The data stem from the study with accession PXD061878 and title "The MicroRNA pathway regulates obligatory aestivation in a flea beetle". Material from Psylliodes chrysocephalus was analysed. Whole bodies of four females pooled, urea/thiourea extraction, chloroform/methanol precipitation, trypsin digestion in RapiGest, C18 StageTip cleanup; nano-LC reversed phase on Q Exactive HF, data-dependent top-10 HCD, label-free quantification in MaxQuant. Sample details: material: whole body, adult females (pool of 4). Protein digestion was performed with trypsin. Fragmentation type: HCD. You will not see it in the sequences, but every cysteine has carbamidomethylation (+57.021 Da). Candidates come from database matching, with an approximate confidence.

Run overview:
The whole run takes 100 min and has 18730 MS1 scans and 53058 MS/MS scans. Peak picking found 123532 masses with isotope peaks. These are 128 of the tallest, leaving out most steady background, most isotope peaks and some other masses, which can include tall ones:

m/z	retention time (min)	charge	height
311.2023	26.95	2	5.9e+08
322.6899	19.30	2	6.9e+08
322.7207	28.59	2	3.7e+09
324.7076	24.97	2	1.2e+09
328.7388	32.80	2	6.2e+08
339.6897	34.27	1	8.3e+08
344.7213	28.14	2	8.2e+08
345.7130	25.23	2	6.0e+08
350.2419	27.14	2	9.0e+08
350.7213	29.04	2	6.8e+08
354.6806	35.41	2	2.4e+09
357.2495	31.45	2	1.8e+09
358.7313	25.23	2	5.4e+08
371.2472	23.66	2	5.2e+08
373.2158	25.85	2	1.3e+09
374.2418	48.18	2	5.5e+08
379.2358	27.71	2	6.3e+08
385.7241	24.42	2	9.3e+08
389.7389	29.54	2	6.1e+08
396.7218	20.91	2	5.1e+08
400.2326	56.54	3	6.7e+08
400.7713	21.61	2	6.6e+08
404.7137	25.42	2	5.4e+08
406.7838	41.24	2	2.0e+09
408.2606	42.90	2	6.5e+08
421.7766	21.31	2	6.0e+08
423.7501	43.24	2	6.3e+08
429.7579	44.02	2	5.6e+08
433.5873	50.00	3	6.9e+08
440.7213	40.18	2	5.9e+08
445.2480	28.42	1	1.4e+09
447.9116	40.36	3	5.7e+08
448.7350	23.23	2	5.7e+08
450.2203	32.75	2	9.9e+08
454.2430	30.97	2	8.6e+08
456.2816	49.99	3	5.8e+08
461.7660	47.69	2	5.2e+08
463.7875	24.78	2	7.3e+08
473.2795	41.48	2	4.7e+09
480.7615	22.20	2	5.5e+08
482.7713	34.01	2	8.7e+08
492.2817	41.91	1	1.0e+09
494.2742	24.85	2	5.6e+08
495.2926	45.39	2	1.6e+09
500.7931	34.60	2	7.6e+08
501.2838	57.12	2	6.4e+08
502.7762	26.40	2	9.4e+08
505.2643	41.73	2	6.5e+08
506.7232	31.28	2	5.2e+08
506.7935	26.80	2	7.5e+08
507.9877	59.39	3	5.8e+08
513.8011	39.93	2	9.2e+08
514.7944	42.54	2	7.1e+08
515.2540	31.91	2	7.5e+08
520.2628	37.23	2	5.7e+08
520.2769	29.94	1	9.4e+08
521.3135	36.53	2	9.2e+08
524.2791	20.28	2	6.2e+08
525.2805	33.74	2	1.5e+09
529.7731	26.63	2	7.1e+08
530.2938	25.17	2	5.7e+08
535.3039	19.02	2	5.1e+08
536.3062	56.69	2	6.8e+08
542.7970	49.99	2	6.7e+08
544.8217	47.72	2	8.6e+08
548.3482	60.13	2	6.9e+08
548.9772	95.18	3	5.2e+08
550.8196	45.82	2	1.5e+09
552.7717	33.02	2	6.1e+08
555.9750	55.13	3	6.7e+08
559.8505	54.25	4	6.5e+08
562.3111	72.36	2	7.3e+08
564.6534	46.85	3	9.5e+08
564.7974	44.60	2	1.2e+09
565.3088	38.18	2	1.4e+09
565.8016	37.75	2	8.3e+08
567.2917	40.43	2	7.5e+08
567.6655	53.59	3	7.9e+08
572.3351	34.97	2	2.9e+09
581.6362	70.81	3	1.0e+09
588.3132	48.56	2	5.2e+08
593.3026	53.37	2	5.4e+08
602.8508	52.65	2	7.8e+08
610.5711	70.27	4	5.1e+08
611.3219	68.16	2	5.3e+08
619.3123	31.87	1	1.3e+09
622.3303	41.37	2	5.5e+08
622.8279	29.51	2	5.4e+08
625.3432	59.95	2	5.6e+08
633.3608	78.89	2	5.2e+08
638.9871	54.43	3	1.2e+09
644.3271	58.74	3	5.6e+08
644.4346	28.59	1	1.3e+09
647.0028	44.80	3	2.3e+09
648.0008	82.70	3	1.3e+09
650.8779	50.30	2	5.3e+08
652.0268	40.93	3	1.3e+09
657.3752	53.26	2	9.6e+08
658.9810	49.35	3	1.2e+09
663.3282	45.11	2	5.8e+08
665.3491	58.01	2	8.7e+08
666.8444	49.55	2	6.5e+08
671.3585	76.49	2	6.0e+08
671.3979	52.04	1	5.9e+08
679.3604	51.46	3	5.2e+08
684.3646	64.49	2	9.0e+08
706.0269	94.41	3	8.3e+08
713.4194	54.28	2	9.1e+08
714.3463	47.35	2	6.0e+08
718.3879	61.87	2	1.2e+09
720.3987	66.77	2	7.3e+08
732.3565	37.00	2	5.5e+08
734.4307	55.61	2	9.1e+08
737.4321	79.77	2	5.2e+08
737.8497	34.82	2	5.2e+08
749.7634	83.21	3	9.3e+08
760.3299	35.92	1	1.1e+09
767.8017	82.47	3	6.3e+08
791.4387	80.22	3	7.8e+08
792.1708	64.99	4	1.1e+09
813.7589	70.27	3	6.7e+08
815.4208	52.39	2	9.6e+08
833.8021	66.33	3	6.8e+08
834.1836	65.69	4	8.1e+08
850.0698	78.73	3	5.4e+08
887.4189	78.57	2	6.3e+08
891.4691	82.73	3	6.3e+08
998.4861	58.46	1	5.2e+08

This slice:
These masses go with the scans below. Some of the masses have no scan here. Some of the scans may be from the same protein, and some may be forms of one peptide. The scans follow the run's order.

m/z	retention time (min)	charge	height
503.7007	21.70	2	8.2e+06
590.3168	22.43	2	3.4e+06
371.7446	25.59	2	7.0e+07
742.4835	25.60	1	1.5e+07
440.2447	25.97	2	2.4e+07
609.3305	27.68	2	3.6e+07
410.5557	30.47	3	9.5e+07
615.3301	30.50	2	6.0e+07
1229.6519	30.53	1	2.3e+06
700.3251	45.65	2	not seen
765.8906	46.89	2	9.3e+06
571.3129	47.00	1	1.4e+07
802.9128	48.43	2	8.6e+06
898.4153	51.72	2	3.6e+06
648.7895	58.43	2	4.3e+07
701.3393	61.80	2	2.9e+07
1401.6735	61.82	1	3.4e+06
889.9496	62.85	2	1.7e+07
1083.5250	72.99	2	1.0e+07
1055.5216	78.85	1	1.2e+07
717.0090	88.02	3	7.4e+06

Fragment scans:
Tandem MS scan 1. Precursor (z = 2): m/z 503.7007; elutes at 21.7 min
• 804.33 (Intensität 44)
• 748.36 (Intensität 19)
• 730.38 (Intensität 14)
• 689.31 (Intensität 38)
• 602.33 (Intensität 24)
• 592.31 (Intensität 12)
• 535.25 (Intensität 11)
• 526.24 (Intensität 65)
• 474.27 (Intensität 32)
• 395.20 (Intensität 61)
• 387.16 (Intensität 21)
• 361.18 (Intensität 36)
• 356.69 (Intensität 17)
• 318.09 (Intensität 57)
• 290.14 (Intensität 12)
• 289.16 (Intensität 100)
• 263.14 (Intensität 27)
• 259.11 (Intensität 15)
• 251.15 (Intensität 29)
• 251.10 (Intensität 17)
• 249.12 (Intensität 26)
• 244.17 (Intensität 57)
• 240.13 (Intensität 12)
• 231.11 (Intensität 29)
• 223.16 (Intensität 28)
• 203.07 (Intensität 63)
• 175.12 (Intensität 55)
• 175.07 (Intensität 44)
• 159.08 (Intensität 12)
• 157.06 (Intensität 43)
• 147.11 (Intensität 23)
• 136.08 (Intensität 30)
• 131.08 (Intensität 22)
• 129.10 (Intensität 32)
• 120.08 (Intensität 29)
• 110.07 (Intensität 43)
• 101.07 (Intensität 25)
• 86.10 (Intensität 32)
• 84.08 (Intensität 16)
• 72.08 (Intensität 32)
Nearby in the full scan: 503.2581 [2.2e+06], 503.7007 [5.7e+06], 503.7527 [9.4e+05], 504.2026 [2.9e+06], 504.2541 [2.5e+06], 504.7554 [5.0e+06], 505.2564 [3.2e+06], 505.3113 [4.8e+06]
Peak assignments: y1 (175.12) | y3 (395.20) | y4 (526.24) | y5 (689.31) | y6 (804.33) | b2 (203.07) | b3 (318.09) | a2 (175.07) | Y immonium (136.08)
First choice: SDDYMGYR
Confidence in the match: firm
From: Aminopeptidase (PSYICH_LOCUS12118, A0A9P0D8E9)

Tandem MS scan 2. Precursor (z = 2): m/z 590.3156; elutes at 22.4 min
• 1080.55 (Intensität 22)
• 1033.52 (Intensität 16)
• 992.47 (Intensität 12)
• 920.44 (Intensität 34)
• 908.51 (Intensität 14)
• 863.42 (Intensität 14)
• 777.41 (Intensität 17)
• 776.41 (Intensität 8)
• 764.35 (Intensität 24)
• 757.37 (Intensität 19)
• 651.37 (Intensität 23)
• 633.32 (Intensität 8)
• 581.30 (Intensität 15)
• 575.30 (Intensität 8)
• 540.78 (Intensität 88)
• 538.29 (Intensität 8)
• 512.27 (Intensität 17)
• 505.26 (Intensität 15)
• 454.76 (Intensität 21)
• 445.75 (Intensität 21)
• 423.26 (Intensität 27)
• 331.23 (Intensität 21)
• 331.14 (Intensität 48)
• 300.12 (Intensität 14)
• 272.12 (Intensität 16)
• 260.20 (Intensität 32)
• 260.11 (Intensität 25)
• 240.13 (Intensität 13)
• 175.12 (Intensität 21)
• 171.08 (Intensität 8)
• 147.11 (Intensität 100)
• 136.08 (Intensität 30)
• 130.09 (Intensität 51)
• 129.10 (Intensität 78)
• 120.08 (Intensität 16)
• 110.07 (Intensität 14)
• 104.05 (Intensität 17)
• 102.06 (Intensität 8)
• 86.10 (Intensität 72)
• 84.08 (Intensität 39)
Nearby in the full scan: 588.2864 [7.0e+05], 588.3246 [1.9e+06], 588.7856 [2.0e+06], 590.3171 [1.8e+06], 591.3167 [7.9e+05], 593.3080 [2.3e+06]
Peak assignments: y1 (147.11) | y2 (260.20) | y3 (423.26) | y4 (538.29) | y5 (651.37) | y7 (908.51) | y7^2 (454.76) | y8^2 (512.27) | y9 (1080.55) | y9^2 (540.78) | b3 (272.12) | b7 (757.37) | b8 (920.44) | b9 (1033.52) | y1-NH3 (130.09) | y7-H2O^2 (445.75) | a2 (129.10) | precursor-H2O^2 (581.30) | K-NH3 immonium (84.08) | L/I immonium (86.10) | E immonium (102.06) | Y immonium (136.08)
First choice: VGDEKLDYIK
Confidence in the match: firm
From: Aminopeptidase (PSYICH_LOCUS12118, A0A9P0D8E9)

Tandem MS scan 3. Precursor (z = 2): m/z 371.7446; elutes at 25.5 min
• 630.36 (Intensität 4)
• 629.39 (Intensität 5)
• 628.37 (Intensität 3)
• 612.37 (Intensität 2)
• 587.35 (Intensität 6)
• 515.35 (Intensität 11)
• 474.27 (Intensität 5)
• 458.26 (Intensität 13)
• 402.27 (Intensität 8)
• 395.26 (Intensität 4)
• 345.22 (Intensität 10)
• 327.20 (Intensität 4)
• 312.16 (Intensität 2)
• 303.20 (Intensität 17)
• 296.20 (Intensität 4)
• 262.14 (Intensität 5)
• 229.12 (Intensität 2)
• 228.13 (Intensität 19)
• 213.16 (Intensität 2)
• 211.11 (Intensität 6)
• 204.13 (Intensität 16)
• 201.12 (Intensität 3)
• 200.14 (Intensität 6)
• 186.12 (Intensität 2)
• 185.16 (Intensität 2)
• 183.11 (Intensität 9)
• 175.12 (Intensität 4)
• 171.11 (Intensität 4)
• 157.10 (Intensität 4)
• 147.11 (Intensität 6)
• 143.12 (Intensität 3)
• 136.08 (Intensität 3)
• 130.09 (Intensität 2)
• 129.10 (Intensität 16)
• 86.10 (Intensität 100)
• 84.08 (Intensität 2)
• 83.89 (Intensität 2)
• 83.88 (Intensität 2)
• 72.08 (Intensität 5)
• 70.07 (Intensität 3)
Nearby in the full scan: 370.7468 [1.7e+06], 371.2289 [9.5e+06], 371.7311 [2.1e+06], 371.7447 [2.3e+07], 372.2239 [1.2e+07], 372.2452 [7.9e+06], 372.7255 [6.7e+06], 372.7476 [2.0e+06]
Peak assignments: y1 (147.11) | y2 (204.13) | y3 (303.20) | y4 (402.27) | y5 (515.35) | y6 (629.39) | b2 (228.13) | y1-H2O (129.10) | y1-NH3 (130.09) | y2-H2O (186.12) | y6-NH3 (612.37) | b2-NH3 (211.11) | a2 (200.14) | internal VG (157.10) | internal IV-CO (185.16) | internal IV (213.16) | internal NIV (327.20) | V immonium (72.08) | K-NH3 immonium (84.08) | L/I immonium (86.10)
First choice: LNIVVGK
Confidence in the match: firm
From: Aminopeptidase (PSYICH_LOCUS12118, A0A9P0D8E9)

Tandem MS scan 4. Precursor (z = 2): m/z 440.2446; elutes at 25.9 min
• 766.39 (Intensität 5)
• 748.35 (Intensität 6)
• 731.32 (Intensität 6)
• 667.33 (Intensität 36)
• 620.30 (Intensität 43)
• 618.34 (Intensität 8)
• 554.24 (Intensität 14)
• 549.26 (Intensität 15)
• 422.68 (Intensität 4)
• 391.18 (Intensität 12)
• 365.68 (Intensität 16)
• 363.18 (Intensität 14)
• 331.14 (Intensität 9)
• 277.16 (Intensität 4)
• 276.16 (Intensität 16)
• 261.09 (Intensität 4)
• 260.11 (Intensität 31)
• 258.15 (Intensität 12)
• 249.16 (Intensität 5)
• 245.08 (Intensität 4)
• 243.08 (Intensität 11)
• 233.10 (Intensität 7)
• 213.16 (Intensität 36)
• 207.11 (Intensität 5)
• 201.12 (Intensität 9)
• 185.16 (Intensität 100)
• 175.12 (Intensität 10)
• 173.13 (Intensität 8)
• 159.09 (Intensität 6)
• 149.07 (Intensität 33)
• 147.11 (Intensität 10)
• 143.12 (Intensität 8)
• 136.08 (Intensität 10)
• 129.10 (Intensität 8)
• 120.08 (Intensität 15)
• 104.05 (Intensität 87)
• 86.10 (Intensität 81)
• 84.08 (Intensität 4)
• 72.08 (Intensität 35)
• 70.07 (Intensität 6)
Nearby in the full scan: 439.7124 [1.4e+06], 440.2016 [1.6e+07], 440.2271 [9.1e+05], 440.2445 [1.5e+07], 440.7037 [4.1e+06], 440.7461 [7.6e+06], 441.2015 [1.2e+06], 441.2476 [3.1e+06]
Peak assignments: y1 (147.11) | y2 (276.16) | y3 (391.18) | y4 (554.24) | y5 (667.33) | y6 (766.39) | b2 (213.16) | y1-H2O (129.10) | y2-H2O (258.15) | a2 (185.16) | internal DE (245.08) | internal LY-CO (249.16) | internal LY (277.16) | V immonium (72.08) | K-NH3 immonium (84.08) | L/I immonium (86.10) | Y immonium (136.08)
First choice: LVLYDEK
Confidence in the match: firm
From: Aminopeptidase (PSYICH_LOCUS12118, A0A9P0D8E9)
Likely also present: MQAWGMR [z=2] - y1 (175.12) | b2 (260.11) | b3 (331.14) | y3 (363.18) | y4 (549.26) | y5 (620.30)

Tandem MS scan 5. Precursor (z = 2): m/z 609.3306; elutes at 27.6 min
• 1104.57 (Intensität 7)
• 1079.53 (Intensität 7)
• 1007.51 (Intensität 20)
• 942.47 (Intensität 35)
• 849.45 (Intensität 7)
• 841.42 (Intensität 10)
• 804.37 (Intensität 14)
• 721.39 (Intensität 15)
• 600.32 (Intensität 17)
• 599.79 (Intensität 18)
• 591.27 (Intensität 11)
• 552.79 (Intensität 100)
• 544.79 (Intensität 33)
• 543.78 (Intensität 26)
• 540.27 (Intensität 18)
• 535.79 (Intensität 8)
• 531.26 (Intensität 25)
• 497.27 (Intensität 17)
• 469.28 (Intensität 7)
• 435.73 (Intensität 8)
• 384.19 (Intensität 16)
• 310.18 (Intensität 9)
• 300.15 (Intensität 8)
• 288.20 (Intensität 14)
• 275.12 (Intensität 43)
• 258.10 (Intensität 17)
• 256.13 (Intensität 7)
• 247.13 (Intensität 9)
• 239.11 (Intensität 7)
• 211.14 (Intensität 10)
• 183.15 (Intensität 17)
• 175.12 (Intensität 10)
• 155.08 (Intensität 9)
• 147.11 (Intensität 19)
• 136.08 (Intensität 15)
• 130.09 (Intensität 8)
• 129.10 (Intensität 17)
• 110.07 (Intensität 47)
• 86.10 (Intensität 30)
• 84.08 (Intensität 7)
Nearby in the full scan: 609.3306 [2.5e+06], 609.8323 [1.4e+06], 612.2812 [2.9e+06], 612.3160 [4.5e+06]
Peak assignments: y1 (147.11) | y2 (310.18) | y6 (721.39) | y7 (849.45) | y9 (1007.51) | y10 (1104.57) | y10^2 (552.79) | b2 (211.14) | b5 (497.27) | y1-H2O (129.10) | y1-NH3 (130.09) | y5-NH3 (591.27) | y10-H2O^2 (543.78) | a2 (183.15) | a5 (469.28) | precursor-H2O^2 (600.32) | internal PG (155.08) | internal PGT (256.13) | internal PGTQ (384.19) | K-NH3 immonium (84.08) | L/I immonium (86.10) | Y immonium (136.08)
First choice: LPGTQIPSNYK
Confidence in the match: firm
From: Aminopeptidase (PSYICH_LOCUS12118, A0A9P0D8E9)

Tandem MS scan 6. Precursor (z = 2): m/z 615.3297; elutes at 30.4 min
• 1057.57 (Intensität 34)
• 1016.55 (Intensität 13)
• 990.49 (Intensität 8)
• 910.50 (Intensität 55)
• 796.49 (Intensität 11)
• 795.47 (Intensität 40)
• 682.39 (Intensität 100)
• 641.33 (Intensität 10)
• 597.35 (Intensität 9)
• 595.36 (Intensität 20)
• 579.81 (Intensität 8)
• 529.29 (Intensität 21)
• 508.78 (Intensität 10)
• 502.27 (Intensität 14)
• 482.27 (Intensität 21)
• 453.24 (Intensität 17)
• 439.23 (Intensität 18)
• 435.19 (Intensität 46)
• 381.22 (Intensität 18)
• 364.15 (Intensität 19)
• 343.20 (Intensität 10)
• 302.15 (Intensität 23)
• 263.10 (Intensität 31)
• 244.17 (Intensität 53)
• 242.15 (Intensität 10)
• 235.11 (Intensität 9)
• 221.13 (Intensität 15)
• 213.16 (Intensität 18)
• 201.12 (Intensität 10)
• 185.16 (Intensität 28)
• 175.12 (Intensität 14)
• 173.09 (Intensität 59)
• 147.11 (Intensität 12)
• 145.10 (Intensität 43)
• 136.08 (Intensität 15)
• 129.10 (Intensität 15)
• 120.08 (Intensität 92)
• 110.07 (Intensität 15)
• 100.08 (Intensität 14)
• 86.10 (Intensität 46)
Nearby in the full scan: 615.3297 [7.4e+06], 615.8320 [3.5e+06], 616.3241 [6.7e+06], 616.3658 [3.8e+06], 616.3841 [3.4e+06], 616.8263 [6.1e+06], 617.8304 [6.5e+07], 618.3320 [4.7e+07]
Peak assignments: y1 (147.11) | y2 (244.17) | y3 (381.22) | y4 (482.27) | y5 (595.36) | y6 (682.39) | y7 (795.47) | y8 (910.50) | y9 (1057.57) | y9^2 (529.29) | y10^2 (579.81) | b2 (173.09) | b4 (435.19) | y1-H2O (129.10) | b3-H2O (302.15) | a2 (145.10) | internal IS (201.12) | internal FD-CO (235.11) | internal FD (263.10) | internal TFD (364.15) | internal SITH (439.23) | L/I immonium (86.10) | H immonium (110.07) | F immonium (120.08)
First choice: ATFDISITHPK
Confidence in the match: firm
From: Aminopeptidase (PSYICH_LOCUS12118, A0A9P0D8E9)

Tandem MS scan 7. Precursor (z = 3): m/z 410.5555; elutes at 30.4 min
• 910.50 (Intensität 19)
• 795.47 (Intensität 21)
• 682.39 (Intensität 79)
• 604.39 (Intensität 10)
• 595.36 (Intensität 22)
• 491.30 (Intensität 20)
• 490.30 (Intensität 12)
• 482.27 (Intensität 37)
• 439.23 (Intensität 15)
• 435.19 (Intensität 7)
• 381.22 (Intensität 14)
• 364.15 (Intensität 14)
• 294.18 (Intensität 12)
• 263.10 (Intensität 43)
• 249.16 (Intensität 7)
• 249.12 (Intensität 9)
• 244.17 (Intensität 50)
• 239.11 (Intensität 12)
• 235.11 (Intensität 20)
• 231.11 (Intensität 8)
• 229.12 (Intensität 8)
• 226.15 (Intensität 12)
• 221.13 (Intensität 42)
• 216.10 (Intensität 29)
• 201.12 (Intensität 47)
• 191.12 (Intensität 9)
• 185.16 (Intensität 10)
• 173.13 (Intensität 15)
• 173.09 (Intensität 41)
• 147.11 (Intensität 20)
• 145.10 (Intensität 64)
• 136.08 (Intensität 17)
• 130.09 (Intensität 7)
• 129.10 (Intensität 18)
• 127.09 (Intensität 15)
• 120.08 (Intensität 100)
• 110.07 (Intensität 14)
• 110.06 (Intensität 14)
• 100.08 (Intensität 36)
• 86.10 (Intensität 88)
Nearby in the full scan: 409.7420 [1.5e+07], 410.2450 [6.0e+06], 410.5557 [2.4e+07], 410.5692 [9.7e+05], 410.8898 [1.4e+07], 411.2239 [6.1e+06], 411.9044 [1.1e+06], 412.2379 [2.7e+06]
Same neutral mass as scan 6, in a different charge state and at about the same time. The peaks in common include that scan's y1, y2, y3, y4, y5, y6, y7 and y8.
Peak assignments: y1 (147.11) | y2 (244.17) | y3 (381.22) | y3^2 (191.12) | y4 (482.27) | y5 (595.36) | y6 (682.39) | y7 (795.47) | y8 (910.50) | b2 (173.09) | b4 (435.19) | y1-H2O (129.10) | y1-NH3 (130.09) | y2-H2O (226.15) | a2 (145.10) | internal IS-CO (173.13) | internal IS (201.12) | internal TF-CO (221.13) | internal DI (229.12) | internal TF-H2O (231.11) | internal FD-CO (235.11) | internal TH (239.11) | internal TF (249.12) | internal FD (263.10) | internal TFD (364.15) | internal SITH (439.23) | L/I immonium (86.10) | H immonium (110.07) | F immonium (120.08)
First choice: ATFDISITHPK
Confidence in the match: firm
From: Aminopeptidase (PSYICH_LOCUS12118, A0A9P0D8E9)

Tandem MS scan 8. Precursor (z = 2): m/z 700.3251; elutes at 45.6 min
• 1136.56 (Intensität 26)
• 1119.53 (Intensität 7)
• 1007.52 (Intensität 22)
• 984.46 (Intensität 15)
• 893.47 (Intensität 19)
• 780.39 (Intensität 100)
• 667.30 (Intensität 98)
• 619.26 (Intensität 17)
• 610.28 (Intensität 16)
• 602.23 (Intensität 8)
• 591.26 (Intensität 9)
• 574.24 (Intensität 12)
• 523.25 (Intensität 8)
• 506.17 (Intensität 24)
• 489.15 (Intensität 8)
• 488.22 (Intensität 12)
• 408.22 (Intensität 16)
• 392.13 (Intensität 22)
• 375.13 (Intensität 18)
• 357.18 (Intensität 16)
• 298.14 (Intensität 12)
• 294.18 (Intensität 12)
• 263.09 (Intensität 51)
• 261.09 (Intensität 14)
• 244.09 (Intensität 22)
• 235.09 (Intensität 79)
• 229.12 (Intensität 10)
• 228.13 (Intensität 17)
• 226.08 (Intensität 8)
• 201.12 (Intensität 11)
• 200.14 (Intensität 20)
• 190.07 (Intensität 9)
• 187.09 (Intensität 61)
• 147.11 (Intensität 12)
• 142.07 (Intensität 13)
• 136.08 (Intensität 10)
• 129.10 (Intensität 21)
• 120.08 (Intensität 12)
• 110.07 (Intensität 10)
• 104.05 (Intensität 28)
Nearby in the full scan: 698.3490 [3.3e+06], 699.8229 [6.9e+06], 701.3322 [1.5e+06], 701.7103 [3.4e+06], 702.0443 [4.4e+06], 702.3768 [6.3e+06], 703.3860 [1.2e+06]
Peak assignments: y1 (147.11) | y2 (294.18) | y3 (408.22) | y4 (523.25) | y5 (610.28) | y6 (667.30) | y7 (780.39) | y8 (893.47) | y9 (1007.52) | y10 (1136.56) | b2 (263.09) | b3 (392.13) | b4 (506.17) | b5 (619.26) | y1-H2O (129.10) | y10-NH3 (1119.53) | b4-NH3 (489.15) | b5-NH3 (602.23) | a2 (235.09) | a5 (591.26) | internal NI-CO (200.14) | internal EN-H2O (226.08) | internal NI (228.13) | internal EN (244.09) | internal ME (261.09) | internal ENI (357.18) | internal MEN (375.13) | internal MENI (488.22) | M immonium (104.05) | F immonium (120.08)
First choice: MMENIIGSDNFK selected as M+1
Confidence in the match: firm
From: Aminopeptidase (PSYICH_LOCUS12118, A0A9P0D8E9)

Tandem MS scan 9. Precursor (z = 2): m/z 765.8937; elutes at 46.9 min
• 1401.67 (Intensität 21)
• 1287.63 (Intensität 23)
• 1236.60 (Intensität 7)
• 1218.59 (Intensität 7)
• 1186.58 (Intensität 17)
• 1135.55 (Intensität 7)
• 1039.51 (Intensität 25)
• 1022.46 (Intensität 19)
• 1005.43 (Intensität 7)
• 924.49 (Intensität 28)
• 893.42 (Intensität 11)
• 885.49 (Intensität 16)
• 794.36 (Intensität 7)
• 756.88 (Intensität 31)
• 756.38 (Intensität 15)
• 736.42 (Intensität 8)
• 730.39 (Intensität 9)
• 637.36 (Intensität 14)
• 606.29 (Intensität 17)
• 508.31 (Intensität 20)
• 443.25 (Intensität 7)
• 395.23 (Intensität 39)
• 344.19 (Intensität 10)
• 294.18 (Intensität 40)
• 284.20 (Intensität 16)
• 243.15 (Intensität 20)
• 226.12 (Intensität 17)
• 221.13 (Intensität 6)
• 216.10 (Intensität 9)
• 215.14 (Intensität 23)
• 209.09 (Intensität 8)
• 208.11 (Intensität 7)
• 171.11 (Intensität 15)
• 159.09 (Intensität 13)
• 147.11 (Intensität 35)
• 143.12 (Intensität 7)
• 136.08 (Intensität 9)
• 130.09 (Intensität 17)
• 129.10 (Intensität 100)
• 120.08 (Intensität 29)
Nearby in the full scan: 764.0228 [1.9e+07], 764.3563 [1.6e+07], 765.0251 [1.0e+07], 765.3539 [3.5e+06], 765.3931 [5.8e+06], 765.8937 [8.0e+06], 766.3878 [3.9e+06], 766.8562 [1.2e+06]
Peak assignments: y1 (147.11) | y2 (294.18) | y3 (395.23) | y4 (508.31) | y5 (637.36) | y6 (736.42) | y8 (924.49) | y9 (1039.51) | y10 (1186.58) | y11 (1287.63) | y12 (1401.67) | b2 (243.15) | b3 (344.19) | b5 (606.29) | b7 (794.36) | b8 (893.42) | b9 (1022.46) | b10 (1135.55) | b11 (1236.60) | y1-H2O (129.10) | y1-NH3 (130.09) | b2-NH3 (226.12) | b9-NH3 (1005.43) | b11-H2O (1218.59) | precursor-H2O^2 (756.38) | precursor-NH3^2 (756.88) | internal IT (215.14) | internal NT (216.10) | internal VEIT (443.25) | F immonium (120.08)
First choice: KNTFDGMVEITFK selected as M+1
Confidence in the match: good
From: Aminopeptidase (PSYICH_LOCUS12118, A0A9P0D8E9)

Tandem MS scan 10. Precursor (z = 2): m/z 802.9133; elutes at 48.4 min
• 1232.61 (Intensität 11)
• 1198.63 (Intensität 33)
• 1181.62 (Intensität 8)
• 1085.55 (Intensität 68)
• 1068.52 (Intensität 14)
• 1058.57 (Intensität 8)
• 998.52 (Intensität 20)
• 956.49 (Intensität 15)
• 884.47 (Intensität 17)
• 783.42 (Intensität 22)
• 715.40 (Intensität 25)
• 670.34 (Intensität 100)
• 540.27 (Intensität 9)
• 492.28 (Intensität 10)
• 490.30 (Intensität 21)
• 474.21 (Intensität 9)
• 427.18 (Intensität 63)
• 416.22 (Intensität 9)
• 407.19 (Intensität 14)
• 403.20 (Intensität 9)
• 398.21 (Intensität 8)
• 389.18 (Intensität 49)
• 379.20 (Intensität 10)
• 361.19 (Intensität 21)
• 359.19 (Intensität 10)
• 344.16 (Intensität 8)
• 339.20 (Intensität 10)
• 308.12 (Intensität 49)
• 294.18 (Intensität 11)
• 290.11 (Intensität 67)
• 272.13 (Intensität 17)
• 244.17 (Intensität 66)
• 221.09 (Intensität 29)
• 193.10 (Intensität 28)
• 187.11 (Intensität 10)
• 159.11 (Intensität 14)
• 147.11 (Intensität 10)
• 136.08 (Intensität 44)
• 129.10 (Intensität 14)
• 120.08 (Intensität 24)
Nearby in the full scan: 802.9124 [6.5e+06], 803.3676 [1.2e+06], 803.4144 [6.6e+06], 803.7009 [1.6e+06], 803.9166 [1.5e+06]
Peak assignments: y1 (147.11) | y2 (244.17) | y3 (359.19) | y6 (670.34) | y7 (783.42) | y8 (884.47) | y9 (998.52) | y10 (1085.55) | y11 (1198.63) | b2 (221.09) | b3 (308.12) | b4 (407.19) | y1-H2O (129.10) | y10-NH3 (1068.52) | y11-NH3 (1181.62) | b3-H2O (290.11) | b4-H2O (389.18) | a2 (193.10) | a4 (379.20) | internal SV-CO (159.11) | internal SV (187.11) | internal PVDD (427.18) | Y immonium (136.08)
First choice: GYSVLSNTLPVDDPK
Confidence in the match: firm
From: Aminopeptidase (PSYICH_LOCUS12118, A0A9P0D8E9)
Likely also present: VGDFNESTYYFEGNTGHPVFK [z=3] - b3 (272.13) | y2 (294.18) | y4 (490.30) | y9 (956.49) | y11 (1232.61)

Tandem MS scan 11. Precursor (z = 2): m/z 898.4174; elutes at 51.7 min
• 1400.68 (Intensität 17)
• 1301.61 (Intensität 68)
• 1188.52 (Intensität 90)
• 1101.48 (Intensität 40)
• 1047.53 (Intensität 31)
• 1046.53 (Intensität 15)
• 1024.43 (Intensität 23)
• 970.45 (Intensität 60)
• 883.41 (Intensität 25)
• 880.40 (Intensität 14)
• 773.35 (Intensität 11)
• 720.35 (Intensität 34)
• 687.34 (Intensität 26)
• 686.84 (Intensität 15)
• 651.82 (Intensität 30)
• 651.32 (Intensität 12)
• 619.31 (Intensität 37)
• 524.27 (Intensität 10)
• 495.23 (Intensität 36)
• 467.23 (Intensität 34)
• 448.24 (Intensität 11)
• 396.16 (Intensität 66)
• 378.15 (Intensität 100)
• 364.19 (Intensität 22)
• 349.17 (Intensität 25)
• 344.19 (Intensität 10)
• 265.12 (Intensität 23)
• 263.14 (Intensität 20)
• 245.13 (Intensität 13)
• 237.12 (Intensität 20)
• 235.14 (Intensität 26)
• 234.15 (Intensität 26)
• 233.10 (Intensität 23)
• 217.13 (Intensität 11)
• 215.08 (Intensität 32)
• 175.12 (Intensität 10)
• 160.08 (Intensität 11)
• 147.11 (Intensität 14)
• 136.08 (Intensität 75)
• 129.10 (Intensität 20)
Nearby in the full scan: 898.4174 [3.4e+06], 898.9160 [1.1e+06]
Peak assignments: y1 (147.11) | y2 (234.15) | y3 (349.17) | y4 (448.24) | y6 (619.31) | y7 (720.35) | y8 (883.41) | y9 (970.45) | y10 (1101.48) | y11 (1188.52) | y12 (1301.61) | y13 (1400.68) | b2 (233.10) | b3 (396.16) | b4 (495.23) | y1-H2O (129.10) | b2-H2O (215.08) | b3-H2O (378.15) | a4 (467.23) | internal YV-CO (235.14) | internal TY-CO (237.12) | internal YV (263.14) | internal TY (265.12) | internal TYV (364.19) | Y immonium (136.08)
First choice: MTYVLSMSYTGNVDSK
Confidence in the match: firm
From: Aminopeptidase (PSYICH_LOCUS12118, A0A9P0D8E9)

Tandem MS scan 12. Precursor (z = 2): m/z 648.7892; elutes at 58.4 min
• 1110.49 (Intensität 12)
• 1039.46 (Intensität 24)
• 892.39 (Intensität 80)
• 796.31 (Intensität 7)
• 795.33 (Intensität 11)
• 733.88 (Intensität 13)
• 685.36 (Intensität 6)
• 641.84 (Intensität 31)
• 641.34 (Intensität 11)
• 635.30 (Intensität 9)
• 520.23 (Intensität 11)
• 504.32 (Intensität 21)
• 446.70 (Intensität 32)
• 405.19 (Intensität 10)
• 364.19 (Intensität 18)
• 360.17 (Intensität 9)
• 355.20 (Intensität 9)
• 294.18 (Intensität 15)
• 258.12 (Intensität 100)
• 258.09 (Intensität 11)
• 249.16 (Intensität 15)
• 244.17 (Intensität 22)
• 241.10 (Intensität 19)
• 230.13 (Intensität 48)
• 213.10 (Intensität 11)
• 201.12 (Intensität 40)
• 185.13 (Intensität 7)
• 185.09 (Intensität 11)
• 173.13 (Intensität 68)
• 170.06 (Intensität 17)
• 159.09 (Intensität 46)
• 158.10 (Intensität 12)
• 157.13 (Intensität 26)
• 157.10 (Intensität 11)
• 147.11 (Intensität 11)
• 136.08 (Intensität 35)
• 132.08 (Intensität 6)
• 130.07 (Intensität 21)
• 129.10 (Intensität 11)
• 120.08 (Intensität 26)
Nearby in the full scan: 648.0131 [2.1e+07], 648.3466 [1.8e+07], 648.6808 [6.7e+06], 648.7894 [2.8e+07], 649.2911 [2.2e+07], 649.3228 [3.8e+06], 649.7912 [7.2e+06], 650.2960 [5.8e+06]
Peak assignments: y1 (147.11) | y2 (244.17) | y5 (635.30) | y6 (795.33) | y7 (892.39) | y7^2 (446.70) | y8 (1039.46) | y8^2 (520.23) | y9 (1110.49) | b2 (258.12) | b3 (405.19) | y1-H2O (129.10) | y3-H2O (355.20) | a2 (230.13) | internal PC (258.09) | F immonium (120.08) | W immonium (159.09)
First choice: WAFPCFDEPK
Confidence in the match: firm
From: Aminopeptidase (PSYICH_LOCUS12118, A0A9P0D8E9)

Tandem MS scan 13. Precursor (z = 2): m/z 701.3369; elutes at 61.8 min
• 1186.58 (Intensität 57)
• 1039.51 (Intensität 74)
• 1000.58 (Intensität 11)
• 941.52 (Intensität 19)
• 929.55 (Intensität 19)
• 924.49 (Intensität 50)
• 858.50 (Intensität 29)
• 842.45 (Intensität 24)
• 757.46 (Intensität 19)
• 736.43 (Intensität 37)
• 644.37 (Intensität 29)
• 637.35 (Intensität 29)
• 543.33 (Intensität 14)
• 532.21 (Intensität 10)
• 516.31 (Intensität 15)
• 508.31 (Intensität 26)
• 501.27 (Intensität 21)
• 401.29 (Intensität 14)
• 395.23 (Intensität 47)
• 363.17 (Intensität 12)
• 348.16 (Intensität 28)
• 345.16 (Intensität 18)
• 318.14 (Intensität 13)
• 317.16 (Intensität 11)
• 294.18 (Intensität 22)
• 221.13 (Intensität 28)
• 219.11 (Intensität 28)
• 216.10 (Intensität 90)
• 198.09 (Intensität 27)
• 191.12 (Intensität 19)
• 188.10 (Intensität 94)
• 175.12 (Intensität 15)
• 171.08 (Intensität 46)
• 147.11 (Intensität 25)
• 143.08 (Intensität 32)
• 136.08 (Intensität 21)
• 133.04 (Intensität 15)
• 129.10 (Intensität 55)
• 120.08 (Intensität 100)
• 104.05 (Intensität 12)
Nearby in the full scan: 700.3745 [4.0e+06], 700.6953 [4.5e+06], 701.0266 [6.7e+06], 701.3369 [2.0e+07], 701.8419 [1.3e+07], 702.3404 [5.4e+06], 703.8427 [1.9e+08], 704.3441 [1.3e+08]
Peak assignments: y1 (147.11) | y2 (294.18) | y3 (395.23) | y4 (508.31) | y5 (637.35) | y6 (736.43) | y8 (924.49) | y9 (1039.51) | y10 (1186.58) | b2 (216.10) | b3 (363.17) | y1-H2O (129.10) | b2-H2O (198.09) | b3-H2O (345.16) | a2 (188.10) | M immonium (104.05) | F immonium (120.08)
First choice: NTFDGMVEITFK
Confidence in the match: firm
From: Aminopeptidase (PSYICH_LOCUS12118, A0A9P0D8E9)

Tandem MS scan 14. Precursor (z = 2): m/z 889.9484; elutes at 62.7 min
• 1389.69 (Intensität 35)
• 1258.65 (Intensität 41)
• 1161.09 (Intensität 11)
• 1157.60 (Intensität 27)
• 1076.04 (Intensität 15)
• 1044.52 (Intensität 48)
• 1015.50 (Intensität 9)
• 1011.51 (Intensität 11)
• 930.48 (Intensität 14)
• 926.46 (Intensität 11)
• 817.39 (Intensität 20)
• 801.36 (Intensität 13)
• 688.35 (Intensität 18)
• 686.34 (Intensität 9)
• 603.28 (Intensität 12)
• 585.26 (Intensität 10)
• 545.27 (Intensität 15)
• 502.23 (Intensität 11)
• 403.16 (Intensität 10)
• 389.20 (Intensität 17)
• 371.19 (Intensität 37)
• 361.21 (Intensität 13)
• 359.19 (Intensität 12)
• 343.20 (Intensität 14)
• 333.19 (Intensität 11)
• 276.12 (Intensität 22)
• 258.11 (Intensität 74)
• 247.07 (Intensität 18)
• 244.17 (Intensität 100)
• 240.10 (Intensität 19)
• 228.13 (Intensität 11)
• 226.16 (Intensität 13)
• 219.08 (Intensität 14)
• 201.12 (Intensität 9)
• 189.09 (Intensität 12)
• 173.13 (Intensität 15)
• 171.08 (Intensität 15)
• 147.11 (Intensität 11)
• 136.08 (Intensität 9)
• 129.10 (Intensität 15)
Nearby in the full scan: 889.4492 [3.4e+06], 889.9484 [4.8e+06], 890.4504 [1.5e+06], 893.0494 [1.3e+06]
Peak assignments: y1 (147.11) | y2 (244.17) | y3 (359.19) | y6 (688.35) | y7 (817.39) | y8 (930.48) | y9 (1044.52) | y10 (1157.60) | y11 (1258.65) | y12 (1389.69) | b2 (189.09) | b3 (276.12) | b4 (389.20) | y1-H2O (129.10) | y2-H2O (226.16) | b2-H2O (171.08) | b3-H2O (258.11) | b4-H2O (371.19) | b5-H2O (502.23) | b6-H2O (603.28) | a4 (361.21) | internal SI-CO (173.13) | internal SI (201.12) | internal IN (228.13)
First choice: TSSIMTINLESELDPK selected as M+1
Confidence in the match: firm
From: Aminopeptidase (PSYICH_LOCUS12118, A0A9P0D8E9)

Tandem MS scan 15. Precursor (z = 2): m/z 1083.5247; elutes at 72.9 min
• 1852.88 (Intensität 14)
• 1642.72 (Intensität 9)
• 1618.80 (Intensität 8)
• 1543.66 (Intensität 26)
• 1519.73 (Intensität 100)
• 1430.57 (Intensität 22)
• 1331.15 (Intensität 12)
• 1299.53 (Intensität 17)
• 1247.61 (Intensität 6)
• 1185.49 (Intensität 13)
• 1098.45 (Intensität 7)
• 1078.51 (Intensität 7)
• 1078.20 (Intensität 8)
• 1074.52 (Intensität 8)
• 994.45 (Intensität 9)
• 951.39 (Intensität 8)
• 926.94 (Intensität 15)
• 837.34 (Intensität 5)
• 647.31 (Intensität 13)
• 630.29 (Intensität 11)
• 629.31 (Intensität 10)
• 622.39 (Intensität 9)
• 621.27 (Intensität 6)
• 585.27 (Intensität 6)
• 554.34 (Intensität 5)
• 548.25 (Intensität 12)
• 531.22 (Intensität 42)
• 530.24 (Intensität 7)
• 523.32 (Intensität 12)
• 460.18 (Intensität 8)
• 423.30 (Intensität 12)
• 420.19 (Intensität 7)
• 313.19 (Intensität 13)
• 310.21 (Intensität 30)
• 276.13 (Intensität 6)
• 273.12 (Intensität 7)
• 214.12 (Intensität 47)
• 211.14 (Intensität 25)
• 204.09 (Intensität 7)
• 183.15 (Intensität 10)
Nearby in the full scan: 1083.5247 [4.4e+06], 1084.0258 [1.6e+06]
Peak assignments: y5 (621.27) | y7 (837.34) | y8 (951.39) | y9 (1098.45) | y10 (1185.49) | y11 (1299.53) | y12 (1430.57) | y13 (1543.66) | y14 (1642.72) | y16^2 (926.94) | b2 (214.12) | b3 (313.19) | b5 (523.32) | b6 (622.39) | precursor-NH3^2 (1074.52) | internal VPL (310.21) | internal PLVL (423.30) | internal PLVLM (554.34)
First choice: VNVPLVLMNSFNTDEDTEK selected as M+1
Confidence in the match: good
From: UTP--glucose-1-phosphate uridylyltransferase (PSYICH_LOCUS2641, A0A9P0CL36)

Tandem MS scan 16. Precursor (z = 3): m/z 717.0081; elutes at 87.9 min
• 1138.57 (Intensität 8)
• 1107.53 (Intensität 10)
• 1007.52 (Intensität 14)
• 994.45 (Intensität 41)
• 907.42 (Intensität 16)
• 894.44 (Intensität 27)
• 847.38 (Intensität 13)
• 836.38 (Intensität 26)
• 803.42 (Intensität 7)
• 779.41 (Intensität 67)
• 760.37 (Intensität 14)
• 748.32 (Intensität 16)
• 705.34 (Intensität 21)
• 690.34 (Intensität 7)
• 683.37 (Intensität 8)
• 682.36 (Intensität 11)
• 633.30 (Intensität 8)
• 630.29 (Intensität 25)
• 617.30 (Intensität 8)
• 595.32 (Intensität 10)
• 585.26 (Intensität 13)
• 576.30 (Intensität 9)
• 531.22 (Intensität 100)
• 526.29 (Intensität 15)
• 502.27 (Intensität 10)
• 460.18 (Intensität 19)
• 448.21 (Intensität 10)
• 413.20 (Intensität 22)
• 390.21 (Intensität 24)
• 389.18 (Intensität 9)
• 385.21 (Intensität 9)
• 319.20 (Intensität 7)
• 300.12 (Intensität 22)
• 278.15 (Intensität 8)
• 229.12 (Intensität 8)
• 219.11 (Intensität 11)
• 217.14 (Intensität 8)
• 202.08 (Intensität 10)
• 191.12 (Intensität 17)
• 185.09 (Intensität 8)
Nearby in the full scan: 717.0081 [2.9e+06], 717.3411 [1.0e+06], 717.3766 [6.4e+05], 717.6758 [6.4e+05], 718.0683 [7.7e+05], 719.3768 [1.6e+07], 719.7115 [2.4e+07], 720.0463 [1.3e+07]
Peak assignments: y3 (319.20) | y5 (576.30) | y6 (705.34) | y7 (836.38) | y8 (907.42) | y9 (994.45) | y10 (1107.53) | y14^2 (760.37) | b4 (460.18) | b5 (531.22) | b6 (630.29) | internal PS (185.09) | internal SN (202.08) | internal DL (229.12) | internal PSD (300.12) | internal PSDL (413.20) | internal PSDLL (526.29)
First choice: (pyro)-QFSNAVPSDLLSAMEEQATK
Confidence in the match: firm
From: Aminopeptidase (PSYICH_LOCUS12118, A0A9P0D8E9)

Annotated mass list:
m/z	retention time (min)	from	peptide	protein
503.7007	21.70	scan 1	SDDYMGYR	Aminopeptidase (A0A9P0D8E9)
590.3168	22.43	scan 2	VGDEKLDYIK	Aminopeptidase (A0A9P0D8E9)
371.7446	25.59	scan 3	LNIVVGK	Aminopeptidase (A0A9P0D8E9)
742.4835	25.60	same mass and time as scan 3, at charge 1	LNIVVGK	Aminopeptidase (A0A9P0D8E9)
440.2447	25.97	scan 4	LVLYDEK	Aminopeptidase (A0A9P0D8E9)
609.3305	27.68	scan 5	LPGTQIPSNYK	Aminopeptidase (A0A9P0D8E9)
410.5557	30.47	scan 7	ATFDISITHPK	Aminopeptidase (A0A9P0D8E9)
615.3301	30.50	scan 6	ATFDISITHPK	Aminopeptidase (A0A9P0D8E9)
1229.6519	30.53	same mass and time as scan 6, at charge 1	ATFDISITHPK	Aminopeptidase (A0A9P0D8E9)
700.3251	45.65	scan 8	MMENIIGSDNFK selected as M+1	Aminopeptidase (A0A9P0D8E9)
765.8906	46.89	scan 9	KNTFDGMVEITFK selected as M+1	Aminopeptidase (A0A9P0D8E9)
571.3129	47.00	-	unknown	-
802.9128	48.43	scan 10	GYSVLSNTLPVDDPK	Aminopeptidase (A0A9P0D8E9)
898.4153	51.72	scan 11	MTYVLSMSYTGNVDSK	Aminopeptidase (A0A9P0D8E9)
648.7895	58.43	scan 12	WAFPCFDEPK	Aminopeptidase (A0A9P0D8E9)
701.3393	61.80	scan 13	NTFDGMVEITFK	Aminopeptidase (A0A9P0D8E9)
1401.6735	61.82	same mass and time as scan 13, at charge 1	NTFDGMVEITFK	Aminopeptidase (A0A9P0D8E9)
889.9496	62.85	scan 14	TSSIMTINLESELDPK selected as M+1	Aminopeptidase (A0A9P0D8E9)
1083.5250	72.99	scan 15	VNVPLVLMNSFNTDEDTEK selected as M+1	UTP--glucose-1-phosphate uridylyltransferase (A0A9P0CL36)
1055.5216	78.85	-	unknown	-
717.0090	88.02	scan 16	(pyro)-QFSNAVPSDLLSAMEEQATK	Aminopeptidase (A0A9P0D8E9)

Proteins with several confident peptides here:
- Scans 1, 2, 3, 4, 5, 6, 7, 8, 9, 10, 11, 12, 13, 14 and 16: 14 peptides of Aminopeptidase (PSYICH_LOCUS12118, A0A9P0D8E9). These scans cover residues 28-53, 60-72, 76-85, 116-147, 179-188, 191-216, 326-332, 445-456 and 467-486 of its 952 residues.